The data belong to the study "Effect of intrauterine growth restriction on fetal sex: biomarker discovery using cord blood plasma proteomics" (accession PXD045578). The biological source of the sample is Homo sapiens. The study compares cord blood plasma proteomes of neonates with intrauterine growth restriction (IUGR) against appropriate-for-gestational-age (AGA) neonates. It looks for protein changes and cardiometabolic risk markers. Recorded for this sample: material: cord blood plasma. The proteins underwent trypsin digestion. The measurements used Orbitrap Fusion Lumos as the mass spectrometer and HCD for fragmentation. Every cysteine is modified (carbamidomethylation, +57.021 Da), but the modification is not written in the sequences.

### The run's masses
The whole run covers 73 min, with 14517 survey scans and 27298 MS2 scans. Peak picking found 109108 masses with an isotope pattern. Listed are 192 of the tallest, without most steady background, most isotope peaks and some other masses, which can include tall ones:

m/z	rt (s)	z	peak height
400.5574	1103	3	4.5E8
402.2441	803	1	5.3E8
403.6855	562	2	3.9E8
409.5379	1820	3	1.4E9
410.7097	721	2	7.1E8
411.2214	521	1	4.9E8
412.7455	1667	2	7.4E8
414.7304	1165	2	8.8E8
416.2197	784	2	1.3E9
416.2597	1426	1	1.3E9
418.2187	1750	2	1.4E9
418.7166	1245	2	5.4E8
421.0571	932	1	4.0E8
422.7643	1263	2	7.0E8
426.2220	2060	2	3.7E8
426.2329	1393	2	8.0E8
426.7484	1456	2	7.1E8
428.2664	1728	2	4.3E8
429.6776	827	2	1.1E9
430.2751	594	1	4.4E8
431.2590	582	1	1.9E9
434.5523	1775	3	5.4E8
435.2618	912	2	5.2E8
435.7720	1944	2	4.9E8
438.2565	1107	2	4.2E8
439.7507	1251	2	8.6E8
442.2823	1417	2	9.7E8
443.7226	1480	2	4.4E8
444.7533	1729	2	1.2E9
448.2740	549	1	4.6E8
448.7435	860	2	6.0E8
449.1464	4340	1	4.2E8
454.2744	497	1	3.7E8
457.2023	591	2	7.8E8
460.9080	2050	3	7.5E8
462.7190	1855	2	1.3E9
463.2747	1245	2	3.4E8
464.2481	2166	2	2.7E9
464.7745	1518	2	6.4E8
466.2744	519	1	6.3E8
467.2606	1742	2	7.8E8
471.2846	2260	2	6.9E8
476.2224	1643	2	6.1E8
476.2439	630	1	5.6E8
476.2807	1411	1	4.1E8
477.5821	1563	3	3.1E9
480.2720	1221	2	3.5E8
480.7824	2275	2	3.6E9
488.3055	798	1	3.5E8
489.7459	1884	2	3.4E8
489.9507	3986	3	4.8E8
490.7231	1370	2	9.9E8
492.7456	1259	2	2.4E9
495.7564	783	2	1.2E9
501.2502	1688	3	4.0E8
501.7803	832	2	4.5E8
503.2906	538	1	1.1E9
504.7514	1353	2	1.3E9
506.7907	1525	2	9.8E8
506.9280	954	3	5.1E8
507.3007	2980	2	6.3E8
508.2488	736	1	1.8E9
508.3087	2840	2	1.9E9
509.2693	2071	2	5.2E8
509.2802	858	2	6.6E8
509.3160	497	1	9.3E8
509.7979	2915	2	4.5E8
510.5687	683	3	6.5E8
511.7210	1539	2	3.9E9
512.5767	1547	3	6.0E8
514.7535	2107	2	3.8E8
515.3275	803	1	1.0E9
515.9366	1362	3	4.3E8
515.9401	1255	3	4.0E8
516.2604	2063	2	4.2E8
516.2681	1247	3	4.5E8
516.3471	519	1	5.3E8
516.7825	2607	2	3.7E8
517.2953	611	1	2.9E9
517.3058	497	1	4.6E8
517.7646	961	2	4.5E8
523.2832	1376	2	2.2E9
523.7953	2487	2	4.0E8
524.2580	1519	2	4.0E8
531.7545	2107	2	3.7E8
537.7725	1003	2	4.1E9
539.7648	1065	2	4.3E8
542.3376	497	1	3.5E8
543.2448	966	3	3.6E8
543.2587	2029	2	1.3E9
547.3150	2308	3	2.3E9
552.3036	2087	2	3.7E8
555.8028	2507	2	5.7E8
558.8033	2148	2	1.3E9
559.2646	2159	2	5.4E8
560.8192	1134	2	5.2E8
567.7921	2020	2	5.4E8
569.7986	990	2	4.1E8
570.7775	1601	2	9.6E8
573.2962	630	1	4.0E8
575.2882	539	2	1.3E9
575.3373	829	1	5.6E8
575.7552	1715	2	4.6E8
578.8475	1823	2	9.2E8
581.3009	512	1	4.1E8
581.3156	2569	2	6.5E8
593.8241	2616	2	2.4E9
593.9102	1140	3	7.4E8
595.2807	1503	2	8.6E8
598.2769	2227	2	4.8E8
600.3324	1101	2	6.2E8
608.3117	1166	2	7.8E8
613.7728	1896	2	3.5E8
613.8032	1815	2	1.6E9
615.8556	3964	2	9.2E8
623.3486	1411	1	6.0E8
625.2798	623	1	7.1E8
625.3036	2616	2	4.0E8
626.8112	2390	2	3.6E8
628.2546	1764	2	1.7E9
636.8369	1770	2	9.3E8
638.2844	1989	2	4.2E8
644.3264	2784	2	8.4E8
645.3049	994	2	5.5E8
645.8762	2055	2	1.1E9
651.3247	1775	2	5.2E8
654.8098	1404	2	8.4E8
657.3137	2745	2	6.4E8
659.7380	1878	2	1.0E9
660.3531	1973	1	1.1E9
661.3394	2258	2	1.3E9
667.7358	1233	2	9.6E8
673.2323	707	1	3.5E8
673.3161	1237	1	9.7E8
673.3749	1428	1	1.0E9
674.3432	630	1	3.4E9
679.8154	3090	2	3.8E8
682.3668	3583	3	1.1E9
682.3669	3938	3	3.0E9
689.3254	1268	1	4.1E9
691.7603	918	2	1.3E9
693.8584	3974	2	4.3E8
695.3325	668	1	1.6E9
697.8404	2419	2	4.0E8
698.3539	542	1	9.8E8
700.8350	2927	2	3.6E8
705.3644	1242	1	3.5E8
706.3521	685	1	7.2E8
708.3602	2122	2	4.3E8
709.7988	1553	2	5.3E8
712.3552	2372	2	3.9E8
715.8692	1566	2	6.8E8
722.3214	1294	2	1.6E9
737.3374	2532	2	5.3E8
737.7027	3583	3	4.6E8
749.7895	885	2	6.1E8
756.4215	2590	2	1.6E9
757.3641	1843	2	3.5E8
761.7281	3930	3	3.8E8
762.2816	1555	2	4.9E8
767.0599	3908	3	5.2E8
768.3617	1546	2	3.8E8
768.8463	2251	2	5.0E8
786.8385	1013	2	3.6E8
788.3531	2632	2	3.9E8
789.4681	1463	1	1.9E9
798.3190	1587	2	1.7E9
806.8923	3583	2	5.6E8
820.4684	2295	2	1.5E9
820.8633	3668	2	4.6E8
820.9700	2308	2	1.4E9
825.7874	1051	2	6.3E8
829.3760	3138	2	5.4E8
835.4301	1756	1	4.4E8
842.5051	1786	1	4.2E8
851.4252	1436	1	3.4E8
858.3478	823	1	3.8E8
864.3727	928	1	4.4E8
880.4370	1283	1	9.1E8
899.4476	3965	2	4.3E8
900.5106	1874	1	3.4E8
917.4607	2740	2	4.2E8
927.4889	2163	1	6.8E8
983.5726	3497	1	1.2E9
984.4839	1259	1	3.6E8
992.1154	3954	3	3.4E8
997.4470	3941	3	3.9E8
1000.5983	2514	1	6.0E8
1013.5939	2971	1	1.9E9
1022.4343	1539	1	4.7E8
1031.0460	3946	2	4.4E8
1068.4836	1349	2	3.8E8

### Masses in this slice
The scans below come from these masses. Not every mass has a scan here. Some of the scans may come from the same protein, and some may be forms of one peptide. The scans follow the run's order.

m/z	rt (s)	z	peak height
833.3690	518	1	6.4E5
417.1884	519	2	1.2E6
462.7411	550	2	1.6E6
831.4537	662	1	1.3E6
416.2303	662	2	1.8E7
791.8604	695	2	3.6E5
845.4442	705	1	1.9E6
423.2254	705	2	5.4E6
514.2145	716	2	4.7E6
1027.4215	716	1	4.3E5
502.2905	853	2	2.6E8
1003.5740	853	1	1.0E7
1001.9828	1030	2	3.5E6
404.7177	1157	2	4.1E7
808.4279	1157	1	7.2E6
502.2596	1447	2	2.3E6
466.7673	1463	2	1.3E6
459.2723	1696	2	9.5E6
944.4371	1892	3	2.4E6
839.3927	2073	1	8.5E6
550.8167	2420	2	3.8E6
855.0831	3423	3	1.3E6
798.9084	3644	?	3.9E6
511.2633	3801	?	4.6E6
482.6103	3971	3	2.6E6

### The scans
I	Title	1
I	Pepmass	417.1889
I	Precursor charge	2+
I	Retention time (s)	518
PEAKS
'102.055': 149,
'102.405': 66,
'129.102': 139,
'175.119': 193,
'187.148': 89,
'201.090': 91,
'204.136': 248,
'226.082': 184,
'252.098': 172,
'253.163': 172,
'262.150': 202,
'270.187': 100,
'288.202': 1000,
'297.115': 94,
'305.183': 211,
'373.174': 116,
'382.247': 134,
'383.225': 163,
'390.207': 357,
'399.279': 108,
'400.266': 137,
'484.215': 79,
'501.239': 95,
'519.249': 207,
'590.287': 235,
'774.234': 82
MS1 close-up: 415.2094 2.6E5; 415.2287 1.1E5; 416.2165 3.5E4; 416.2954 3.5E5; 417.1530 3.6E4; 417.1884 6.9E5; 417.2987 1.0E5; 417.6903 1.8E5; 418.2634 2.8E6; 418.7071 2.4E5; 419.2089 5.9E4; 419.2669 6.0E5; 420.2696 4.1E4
Peak identities: y3 = 390.207 | y5 = 590.287 | y4 = 519.249 | y2 = 262.150 | y1 = 175.119 | b2-H2O = 226.082 | a1 = 102.055 | y4-H2O = 501.239 | b3-H2O = 297.115
Possible identities:
1) ENAEQSR (99%)

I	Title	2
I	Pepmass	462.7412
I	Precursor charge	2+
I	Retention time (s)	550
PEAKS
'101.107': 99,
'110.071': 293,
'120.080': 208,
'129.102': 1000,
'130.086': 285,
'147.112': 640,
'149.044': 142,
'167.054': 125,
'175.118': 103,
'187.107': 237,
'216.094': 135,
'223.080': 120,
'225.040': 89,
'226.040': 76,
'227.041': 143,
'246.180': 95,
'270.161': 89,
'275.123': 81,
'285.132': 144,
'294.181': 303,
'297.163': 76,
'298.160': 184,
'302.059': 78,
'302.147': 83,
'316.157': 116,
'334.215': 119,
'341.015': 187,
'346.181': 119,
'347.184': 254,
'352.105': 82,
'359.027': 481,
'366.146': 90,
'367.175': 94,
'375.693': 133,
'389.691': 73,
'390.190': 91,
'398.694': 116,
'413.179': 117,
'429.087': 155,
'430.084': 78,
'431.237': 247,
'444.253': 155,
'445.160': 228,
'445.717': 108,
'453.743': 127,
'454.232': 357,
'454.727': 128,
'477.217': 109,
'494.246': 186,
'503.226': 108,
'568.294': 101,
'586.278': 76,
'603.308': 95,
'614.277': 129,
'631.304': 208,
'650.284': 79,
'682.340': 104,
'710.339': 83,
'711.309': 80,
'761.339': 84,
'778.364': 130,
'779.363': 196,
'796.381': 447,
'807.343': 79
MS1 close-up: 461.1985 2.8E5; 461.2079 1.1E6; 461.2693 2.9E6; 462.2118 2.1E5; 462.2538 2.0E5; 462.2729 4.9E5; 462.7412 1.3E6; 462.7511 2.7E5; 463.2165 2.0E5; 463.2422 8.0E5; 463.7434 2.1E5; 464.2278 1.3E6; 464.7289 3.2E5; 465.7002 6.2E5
Peak identities: y1-H2O = 129.102 | y1 = 147.112 | y6 = 796.381 | prec-NH3^2+ = 454.232 | y2 = 294.181 | Imm-H = 110.071 | y1-NH3 = 130.086 | y3 = 431.237 | Imm-F = 120.080 | b5 = 631.304 | y6-NH3 = 779.363 | b4 = 494.246 | internal-HF = 285.132 | b6 = 778.364 | b5-NH3 = 614.277 | prec-H2O^2+ = 453.743 | y6^2+ = 398.694 | b5^2+ = 316.157 | b4-NH3 = 477.217 | y5 = 682.340 | y4 = 568.294 | a1 = 101.107 | a5 = 603.308 | b6-NH3 = 761.339 | internal-HH = 275.123 | b6^2+ = 389.691
Possible identities:
1) KNNHHFK (99%)

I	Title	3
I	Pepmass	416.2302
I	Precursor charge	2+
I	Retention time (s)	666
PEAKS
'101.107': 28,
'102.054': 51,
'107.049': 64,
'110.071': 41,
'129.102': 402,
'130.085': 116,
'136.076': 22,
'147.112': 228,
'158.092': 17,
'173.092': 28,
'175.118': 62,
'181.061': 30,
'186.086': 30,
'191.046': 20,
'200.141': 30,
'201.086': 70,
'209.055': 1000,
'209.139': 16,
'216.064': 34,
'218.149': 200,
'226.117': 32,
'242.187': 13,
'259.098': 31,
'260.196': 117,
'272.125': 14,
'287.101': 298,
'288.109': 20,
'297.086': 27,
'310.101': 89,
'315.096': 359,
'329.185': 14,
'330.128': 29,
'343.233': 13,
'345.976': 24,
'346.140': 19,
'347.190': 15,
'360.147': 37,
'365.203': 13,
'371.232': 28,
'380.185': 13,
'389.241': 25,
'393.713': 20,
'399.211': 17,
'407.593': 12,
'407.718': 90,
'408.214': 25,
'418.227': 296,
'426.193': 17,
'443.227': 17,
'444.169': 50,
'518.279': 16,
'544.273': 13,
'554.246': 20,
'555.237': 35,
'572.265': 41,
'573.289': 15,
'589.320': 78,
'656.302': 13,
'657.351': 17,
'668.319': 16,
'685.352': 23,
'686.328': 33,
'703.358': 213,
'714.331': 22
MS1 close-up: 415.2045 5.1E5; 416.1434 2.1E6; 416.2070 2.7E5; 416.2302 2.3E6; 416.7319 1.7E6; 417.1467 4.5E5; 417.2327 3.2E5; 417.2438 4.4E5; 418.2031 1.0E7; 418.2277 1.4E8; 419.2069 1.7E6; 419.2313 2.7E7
Peak identities: y1-H2O = 129.102 | y1 = 147.112 | y6 = 703.358 | y2 = 260.196 | y1-NH3 = 130.085 | prec-NH3^2+ = 407.718 | y5 = 589.320 | Imm-E = 102.054 | internal-NAEE = 444.169 | b5 = 572.265 | b5-NH3 = 555.237 | y6-NH3 = 686.328 | b2-NH3 = 226.117 | internal-AEE = 330.128 | y3-H2O = 371.232 | a1 = 101.107 | y3 = 389.241 | b6 = 685.352 | b5-H2O = 554.246 | b4-NH3 = 426.193 | a6 = 657.351 | b4 = 443.227 | b6-NH3 = 668.319 | y4 = 518.279 | a5 = 544.273 | y2-H2O = 242.187
Possible identities:
1) KNAEELK (99%)

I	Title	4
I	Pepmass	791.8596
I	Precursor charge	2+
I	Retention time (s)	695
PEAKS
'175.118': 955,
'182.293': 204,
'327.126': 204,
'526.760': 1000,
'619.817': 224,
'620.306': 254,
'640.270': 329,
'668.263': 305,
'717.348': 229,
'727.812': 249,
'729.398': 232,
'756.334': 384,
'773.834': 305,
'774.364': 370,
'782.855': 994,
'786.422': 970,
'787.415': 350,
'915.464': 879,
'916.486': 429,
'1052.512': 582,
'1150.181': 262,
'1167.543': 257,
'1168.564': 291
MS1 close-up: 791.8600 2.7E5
Peak identities: y9^2+ = 526.760 | prec-H2O^2+ = 782.855 | y7 = 786.422 | y1 = 175.118 | y8 = 915.464 | y9 = 1052.512 | y14^2+ = 756.334 | a7 = 640.270 | b7 = 668.263 | y10 = 1167.543 | y6 = 729.398 | b4-H2O = 327.126
Possible identities:
1) AGSEADHEGTHSTKR (99%)

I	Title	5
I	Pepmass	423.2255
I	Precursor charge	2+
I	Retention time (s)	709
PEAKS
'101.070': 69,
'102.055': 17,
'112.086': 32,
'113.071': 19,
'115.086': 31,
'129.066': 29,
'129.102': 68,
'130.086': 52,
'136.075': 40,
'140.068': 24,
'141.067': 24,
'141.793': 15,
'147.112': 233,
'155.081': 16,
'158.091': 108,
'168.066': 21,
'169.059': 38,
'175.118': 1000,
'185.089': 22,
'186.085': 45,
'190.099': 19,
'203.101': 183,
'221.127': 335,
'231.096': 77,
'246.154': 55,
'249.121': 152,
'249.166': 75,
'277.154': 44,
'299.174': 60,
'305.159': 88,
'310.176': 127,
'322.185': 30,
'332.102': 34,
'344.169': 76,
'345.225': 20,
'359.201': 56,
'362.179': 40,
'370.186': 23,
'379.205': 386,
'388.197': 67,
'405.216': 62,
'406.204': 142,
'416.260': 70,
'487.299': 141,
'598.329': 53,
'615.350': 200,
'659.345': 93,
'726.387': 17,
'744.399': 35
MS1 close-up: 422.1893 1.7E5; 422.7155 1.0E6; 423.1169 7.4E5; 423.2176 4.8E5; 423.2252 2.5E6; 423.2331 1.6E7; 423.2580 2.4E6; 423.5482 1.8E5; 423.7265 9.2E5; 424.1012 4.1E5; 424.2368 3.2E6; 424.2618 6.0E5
Peak identities: y1 = 175.118 | y6 = 615.350 | a2 = 203.101 | y5 = 487.299 | y1-NH3 = 158.091 | b2 = 231.096 | y4 = 416.260 | Imm-Q = 101.070 | y2 = 246.154 | y6-NH3 = 598.329 | y7 = 744.399 | Imm-R-NH3 = 112.086 | y3 = 345.225 | y7-H2O = 726.387 | Imm-E = 102.055
Possible identities:
1) TEQAAVAR (99%)

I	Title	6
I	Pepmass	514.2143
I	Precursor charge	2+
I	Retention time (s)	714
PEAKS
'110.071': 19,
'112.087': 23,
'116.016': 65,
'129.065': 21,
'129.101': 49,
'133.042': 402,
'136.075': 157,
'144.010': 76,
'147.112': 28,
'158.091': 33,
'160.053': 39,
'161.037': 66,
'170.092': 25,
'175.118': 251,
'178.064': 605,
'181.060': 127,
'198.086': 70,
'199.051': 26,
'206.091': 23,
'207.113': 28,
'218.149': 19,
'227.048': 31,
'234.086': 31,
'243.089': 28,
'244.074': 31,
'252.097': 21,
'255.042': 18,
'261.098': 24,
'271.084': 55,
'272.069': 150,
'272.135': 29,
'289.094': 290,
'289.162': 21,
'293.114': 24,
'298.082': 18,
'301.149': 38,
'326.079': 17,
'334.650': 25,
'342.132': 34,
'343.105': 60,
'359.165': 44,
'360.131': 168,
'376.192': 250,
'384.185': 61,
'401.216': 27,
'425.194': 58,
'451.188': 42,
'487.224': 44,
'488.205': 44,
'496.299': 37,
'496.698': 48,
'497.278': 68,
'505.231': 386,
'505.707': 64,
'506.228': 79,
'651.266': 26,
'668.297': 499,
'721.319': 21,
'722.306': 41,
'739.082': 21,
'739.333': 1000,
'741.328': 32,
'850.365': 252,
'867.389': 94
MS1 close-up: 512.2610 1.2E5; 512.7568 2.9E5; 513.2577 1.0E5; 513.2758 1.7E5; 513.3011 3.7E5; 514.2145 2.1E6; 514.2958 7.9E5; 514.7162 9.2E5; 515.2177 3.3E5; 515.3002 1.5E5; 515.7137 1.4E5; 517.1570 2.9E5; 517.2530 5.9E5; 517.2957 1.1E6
Peak identities: y6 = 739.333 | y5 = 668.297 | a1 = 133.042 | y4 = 505.231 | b2 = 289.094 | y7-NH3 = 850.365 | y1 = 175.118 | y3 = 376.192 | b3 = 360.131 | Imm-Y = 136.075 | b2-NH3 = 272.069 | y7 = 867.389 | b3-NH3 = 343.105 | y7-H2O^2+ = 425.194 | b2-H2O = 271.084 | y3-NH3 = 359.165 | y4-H2O = 487.224 | y4-NH3 = 488.205 | y6-NH3 = 722.306 | y1-NH3 = 158.091 | y2-NH3 = 272.135 | y5-NH3 = 651.266 | y5^2+ = 334.650 | a2 = 261.098 | Imm-R-NH3 = 112.087 | y2 = 289.162 | y6-H2O = 721.319
Possible identities:
1) CQAYESNR (99%)

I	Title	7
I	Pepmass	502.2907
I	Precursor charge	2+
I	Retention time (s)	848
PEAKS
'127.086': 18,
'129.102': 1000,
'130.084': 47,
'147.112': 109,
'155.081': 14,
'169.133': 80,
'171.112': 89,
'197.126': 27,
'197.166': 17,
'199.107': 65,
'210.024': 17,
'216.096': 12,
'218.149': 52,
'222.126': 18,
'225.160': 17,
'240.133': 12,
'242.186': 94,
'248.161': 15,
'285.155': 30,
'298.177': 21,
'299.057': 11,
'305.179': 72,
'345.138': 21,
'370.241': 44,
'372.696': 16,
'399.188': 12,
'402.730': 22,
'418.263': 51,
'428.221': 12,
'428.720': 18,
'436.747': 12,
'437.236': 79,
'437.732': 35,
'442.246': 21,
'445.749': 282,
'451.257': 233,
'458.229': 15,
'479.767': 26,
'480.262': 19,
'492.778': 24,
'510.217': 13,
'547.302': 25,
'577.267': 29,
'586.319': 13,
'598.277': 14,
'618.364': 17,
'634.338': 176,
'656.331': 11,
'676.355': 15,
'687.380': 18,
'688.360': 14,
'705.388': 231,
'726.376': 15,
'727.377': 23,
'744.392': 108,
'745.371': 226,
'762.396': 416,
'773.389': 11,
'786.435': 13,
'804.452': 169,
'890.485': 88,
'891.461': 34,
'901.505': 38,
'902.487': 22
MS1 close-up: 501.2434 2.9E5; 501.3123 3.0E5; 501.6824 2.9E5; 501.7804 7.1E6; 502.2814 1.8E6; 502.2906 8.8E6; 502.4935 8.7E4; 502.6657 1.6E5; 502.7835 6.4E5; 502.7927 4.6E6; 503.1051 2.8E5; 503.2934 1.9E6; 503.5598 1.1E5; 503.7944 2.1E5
Peak identities: y1-H2O = 129.102 | y7 = 762.396 | y8^2+ = 445.749 | y7-NH3 = 745.371 | y6 = 634.338 | y1 = 147.112 | y7-H2O = 744.392 | b2 = 242.186 | y8 = 890.485 | y8-NH3^2+ = 437.236 | y3 = 305.179 | y2 = 218.149 | y4 = 418.263 | y1-NH3 = 130.084 | b3 = 370.241 | b5-NH3^2+ = 285.155 | y5 = 547.302 | internal-QSE = 345.138 | b2-NH3 = 225.160 | y7-H2O^2+ = 372.696 | b5 = 586.319 | b7 = 786.435 | y8-H2O^2+ = 436.747 | internal-QS = 216.096
Possible identities:
1) IKQSELSAK (99%)
Probable second peptide in the scan: TPVSDRVTK, 2+, precursor 501.78. Ions: b2 = 199.107 | y2 = 248.161 | b3 = 298.177 | b6 = 656.331 | y6 = 705.388 | y7 = 804.452 | y8 = 901.505

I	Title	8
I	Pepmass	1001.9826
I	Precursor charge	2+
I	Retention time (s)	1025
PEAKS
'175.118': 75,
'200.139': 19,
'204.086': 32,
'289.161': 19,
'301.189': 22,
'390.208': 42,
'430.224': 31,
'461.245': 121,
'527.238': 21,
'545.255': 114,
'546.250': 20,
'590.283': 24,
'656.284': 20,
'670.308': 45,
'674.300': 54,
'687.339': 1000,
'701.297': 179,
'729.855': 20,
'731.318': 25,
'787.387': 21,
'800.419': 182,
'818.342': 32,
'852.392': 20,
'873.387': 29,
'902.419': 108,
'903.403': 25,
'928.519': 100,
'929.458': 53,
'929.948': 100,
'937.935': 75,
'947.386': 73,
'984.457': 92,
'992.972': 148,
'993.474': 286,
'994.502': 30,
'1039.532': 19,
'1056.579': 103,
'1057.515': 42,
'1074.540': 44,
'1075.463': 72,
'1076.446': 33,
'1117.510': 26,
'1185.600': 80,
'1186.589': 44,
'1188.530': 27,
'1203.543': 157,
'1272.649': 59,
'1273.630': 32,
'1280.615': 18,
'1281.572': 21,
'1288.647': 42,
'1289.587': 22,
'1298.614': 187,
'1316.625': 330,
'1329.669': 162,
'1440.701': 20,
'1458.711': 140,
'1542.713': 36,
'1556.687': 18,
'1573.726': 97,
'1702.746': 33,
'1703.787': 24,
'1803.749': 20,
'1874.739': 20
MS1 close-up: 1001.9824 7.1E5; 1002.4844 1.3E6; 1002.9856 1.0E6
Peak identities: y6 = 687.339 | b12 = 1316.625 | prec-NH3^2+ = 993.474 | b12-H2O = 1298.614 | y7 = 800.419 | y12 = 1329.669 | b11 = 1203.543 | prec-H2O^2+ = 992.972 | y13 = 1458.711 | y4 = 461.245 | b5 = 545.255 | y16^2+ = 902.419 | y9 = 1056.579 | y8 = 928.519 | y14 = 1573.726 | y17^2+ = 937.935 | y1 = 175.118 | b9 = 947.386 | b10 = 1075.463 | y11 = 1272.649 | b6 = 674.300 | y6-NH3 = 670.308 | y3 = 390.208 | b14 = 1542.713 | b8 = 818.342 | b4 = 430.224 | b7 = 731.318 | y5 = 590.283 | b3 = 301.189 | b5-H2O = 527.238 | b6-H2O = 656.284 | y13-H2O = 1440.701 | y13^2+ = 729.855 | b2 = 200.139 | y2 = 289.161
Possible identities:
1) KATEDEGSEQKIPEATNR (99%)

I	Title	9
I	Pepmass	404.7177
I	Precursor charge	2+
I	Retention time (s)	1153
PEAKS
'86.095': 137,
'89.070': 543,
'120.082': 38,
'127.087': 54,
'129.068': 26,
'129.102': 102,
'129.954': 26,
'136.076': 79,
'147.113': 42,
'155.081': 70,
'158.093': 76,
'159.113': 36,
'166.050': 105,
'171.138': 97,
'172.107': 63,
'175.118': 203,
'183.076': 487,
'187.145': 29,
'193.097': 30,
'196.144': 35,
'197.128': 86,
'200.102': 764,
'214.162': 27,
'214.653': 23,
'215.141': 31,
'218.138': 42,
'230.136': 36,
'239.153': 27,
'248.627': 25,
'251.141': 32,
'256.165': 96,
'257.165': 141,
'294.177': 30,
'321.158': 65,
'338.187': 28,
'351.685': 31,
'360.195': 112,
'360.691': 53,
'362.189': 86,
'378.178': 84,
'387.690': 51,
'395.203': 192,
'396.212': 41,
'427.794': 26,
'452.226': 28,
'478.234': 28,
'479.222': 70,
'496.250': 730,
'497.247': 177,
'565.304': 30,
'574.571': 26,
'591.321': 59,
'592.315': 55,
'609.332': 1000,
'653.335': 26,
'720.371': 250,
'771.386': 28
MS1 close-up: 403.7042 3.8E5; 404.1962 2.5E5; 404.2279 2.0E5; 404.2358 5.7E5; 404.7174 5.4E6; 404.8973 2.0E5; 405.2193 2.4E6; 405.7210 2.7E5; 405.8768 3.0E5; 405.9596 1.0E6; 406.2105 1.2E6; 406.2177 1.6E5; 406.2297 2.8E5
Peak identities: y5 = 609.332 | b2 = 200.102 | y4 = 496.250 | b2-NH3 = 183.076 | y6-NH3 = 720.371 | y1 = 175.118 | y3 = 395.203 | Imm-L/I = 86.095 | y6-H2O^2+ = 360.195 | y3-NH3 = 378.178 | Imm-Y = 136.076 | y1-NH3 = 158.093 | y4-NH3 = 479.222 | y2-NH3 = 321.158 | a2 = 172.107 | y5-H2O = 591.321 | y6-NH3^2+ = 360.691 | y4-H2O = 478.234 | y4^2+ = 248.627
Possible identities:
1) AQITGYR (85%)

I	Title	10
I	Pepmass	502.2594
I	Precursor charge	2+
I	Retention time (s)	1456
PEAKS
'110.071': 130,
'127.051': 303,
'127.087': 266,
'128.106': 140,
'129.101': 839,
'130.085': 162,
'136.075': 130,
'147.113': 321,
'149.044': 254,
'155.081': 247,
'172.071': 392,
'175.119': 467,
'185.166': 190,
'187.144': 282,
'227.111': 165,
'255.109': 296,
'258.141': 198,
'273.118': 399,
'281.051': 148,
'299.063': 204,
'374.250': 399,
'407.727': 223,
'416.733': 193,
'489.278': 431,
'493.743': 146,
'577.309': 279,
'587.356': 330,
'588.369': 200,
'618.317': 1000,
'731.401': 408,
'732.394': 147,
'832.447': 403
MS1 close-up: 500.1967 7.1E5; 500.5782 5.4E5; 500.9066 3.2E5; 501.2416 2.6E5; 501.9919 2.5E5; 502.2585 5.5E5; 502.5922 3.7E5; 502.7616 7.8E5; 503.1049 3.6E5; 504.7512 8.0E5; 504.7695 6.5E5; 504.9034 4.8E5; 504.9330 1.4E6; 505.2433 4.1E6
Peak identities: y5 = 618.317 | y1 = 175.119 | y4 = 489.278 | y6 = 731.401 | y7 = 832.447 | b3 = 273.118 | y3 = 374.250 | b2 = 172.071 | b3-H2O = 255.109 | y7-H2O^2+ = 407.727 | y7^2+ = 416.733 | prec-NH3^2+ = 493.743
Possible identities:
1) GNTLEDKAR (99%)

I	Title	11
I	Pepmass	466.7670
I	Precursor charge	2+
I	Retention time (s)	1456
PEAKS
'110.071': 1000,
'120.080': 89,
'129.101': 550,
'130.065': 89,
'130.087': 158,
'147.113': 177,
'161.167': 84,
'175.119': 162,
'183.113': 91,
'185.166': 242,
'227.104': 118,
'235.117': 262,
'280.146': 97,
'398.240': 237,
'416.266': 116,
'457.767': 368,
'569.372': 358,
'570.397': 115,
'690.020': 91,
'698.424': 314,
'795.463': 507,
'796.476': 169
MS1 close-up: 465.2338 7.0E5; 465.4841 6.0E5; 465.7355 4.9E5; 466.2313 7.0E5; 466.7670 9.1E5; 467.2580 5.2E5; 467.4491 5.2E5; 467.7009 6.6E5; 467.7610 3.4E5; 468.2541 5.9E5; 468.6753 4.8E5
Peak identities: Imm-H = 110.071 | y7 = 795.463 | prec-H2O^2+ = 457.767 | y5 = 569.372 | y6 = 698.424 | b2 = 235.117 | y7^2+ = 398.240 | y1 = 175.119
Possible identities:
1) HPEALLPR (95%)

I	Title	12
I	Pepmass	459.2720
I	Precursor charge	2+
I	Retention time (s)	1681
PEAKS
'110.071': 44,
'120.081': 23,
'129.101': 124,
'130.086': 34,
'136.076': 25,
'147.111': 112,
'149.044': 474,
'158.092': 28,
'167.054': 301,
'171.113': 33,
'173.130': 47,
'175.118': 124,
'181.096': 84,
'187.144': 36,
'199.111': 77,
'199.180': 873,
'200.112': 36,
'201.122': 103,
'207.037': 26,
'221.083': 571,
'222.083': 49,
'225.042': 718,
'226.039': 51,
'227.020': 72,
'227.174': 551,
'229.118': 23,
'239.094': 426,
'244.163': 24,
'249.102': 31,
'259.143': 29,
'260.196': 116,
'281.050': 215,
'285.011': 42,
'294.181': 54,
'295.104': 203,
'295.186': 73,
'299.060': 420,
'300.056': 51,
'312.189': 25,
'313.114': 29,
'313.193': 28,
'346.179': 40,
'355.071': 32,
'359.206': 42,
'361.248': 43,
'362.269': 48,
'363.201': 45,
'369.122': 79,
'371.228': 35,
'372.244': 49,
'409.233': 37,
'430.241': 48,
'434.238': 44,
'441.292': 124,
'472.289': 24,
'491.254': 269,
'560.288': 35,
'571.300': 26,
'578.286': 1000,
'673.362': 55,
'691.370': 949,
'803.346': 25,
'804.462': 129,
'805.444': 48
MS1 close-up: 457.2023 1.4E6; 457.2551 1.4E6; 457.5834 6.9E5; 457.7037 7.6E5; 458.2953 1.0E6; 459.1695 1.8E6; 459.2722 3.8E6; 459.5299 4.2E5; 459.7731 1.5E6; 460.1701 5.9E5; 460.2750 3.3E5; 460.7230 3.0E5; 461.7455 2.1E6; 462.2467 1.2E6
Peak identities: nothing assigned
Possible identities: not identified

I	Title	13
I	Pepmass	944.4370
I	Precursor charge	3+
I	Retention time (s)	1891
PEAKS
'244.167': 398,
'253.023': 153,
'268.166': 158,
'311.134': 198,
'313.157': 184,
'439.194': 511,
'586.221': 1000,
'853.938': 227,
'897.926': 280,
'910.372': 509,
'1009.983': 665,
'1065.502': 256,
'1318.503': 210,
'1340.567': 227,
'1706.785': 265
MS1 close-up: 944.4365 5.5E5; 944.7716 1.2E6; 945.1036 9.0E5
Peak identities: b5 = 586.221 | b19^2+ = 1009.983 | b4 = 439.194 | y8 = 910.372 | b16 = 1706.785 | y20-NH3^2+ = 1065.502 | y12 = 1340.567 | b3 = 311.134
Possible identities:
1) [-17.0265]-QAQQM[+15.9949]VQPQSPVAVSQSKPGCYDNGK (90%)

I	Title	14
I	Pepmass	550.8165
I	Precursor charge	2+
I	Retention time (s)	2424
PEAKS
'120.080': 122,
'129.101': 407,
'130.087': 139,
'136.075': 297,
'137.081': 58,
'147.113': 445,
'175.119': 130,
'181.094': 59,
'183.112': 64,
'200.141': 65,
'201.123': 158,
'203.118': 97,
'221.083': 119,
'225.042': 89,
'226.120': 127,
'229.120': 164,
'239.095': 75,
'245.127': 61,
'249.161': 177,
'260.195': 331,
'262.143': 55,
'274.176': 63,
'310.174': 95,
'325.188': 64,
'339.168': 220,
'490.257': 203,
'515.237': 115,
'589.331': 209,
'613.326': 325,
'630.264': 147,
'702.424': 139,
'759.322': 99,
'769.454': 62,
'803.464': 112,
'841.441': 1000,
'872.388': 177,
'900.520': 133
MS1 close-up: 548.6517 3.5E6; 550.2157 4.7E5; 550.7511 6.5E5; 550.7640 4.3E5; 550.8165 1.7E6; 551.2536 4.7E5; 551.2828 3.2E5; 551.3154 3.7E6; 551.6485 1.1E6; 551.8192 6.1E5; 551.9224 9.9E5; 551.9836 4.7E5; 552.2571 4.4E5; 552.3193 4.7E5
Peak identities: nothing assigned
Possible identities: no peptide assigned

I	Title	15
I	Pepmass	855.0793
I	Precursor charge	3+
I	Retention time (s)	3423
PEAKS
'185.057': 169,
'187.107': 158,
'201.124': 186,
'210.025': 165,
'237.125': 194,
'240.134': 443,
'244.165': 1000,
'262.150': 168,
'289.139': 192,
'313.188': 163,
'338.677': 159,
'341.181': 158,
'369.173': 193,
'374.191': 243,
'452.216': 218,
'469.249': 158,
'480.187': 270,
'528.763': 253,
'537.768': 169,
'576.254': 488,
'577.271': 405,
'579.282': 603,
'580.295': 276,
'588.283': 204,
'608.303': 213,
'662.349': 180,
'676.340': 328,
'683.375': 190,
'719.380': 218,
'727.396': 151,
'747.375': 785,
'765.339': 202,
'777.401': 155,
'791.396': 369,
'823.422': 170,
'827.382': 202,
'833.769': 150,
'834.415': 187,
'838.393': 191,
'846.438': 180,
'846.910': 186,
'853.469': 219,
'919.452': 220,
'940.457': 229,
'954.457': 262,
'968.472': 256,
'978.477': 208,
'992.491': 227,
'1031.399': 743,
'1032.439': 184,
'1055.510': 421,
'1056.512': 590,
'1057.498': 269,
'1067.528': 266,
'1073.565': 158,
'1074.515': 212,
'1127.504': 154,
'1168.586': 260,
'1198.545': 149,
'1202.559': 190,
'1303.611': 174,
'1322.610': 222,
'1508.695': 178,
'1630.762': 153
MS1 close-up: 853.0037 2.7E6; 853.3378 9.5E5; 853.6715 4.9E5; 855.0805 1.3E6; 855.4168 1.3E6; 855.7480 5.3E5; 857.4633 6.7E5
Peak identities: y2 = 244.165 | y8 = 1055.510 | y6 = 791.396 | y7 = 954.457 | b7-H2O = 608.303 | y5 = 662.349 | y10 = 1303.611 | b2 = 187.107 | y13 = 1630.762
Possible identities:
1) SVPPSASHVAPTETFTYEW[+31.9898]TVPK (40%)

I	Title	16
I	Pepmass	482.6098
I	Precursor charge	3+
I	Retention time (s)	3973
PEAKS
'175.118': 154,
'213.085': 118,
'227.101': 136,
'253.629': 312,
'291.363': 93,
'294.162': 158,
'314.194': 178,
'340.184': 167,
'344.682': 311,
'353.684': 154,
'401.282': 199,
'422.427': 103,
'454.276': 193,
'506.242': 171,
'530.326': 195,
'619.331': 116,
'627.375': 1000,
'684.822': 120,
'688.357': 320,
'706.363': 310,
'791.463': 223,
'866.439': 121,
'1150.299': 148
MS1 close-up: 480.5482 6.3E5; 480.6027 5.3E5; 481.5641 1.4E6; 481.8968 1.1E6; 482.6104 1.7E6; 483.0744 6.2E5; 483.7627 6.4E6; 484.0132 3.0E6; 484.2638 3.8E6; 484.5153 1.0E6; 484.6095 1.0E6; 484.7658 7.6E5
Peak identities: y5 = 627.375 | b6-H2O = 688.357 | b4^2+ = 253.629 | b6-H2O^2+ = 344.682 | b6 = 706.363 | y3 = 401.282 | y4 = 530.326 | y5^2+ = 314.194 | b4 = 506.242 | internal-IPE = 340.184 | b2 = 294.162 | y1 = 175.118 | b6^2+ = 353.684 | internal-PE = 227.101 | internal-PD = 213.085 | b5 = 619.331
Possible identities:
1) RHPDLSIPELLR (99%)

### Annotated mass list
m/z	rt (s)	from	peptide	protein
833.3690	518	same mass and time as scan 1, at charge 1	ENAEQSR	SERPINC1
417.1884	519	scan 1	ENAEQSR	SERPINC1
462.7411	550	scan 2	KNNHHFK	GGH
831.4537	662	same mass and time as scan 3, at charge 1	KNAEELK	APOA4
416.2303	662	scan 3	KNAEELK	APOA4
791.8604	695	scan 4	AGSEADHEGTHSTKR	FGA
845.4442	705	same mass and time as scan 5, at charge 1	TEQAAVAR	F12
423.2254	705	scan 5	TEQAAVAR	F12
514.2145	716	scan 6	CQAYESNR	AFM
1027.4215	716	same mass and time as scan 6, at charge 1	CQAYESNR	AFM
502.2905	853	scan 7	IKQSELSAK	APOC1
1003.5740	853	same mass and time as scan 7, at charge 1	IKQSELSAK	APOC1
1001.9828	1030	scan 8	KATEDEGSEQKIPEATNR	SERPINC1
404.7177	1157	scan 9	AQITGYR	FN1
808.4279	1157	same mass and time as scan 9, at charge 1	AQITGYR	FN1
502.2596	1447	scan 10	GNTLEDKAR	APOC1
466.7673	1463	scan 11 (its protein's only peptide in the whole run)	HPEALLPR	ADAMTSL4 (rests on one peptide)
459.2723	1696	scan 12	unlabelled	-
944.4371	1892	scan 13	[-17.0265]-QAQQM[+15.9949]VQPQSPVAVSQSKPGCYDNGK	FN1
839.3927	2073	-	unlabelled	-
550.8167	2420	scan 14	unlabelled	-
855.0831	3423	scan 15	SVPPSASHVAPTETFTYEW[+31.9898]TVPK (only a guess)	CP, if the peptide is right
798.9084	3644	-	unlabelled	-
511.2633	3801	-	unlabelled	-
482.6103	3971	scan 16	RHPDLSIPELLR	AFM

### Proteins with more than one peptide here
- Scans 1 and 8: 2 peptides of Antithrombin-III (SERPINC1, P01008). These scans cover residues 61-78 and 209-215 of its 464 residues.
- Scans 6 and 16: 2 peptides of Afamin (AFM, P43652). These scans cover residues 148-155 and 361-372 of its 599 residues.
- Scans 7 and 10: 2 peptides of Apolipoprotein C-I (APOC1, P02654). These scans cover residues 41-49 and 55-63 of its 83 residues.
- Scans 9 and 13: 2 peptides of Fibronectin (FN1, P02751). These scans cover residues 32-57 and 1022-1028 of its 2477 residues.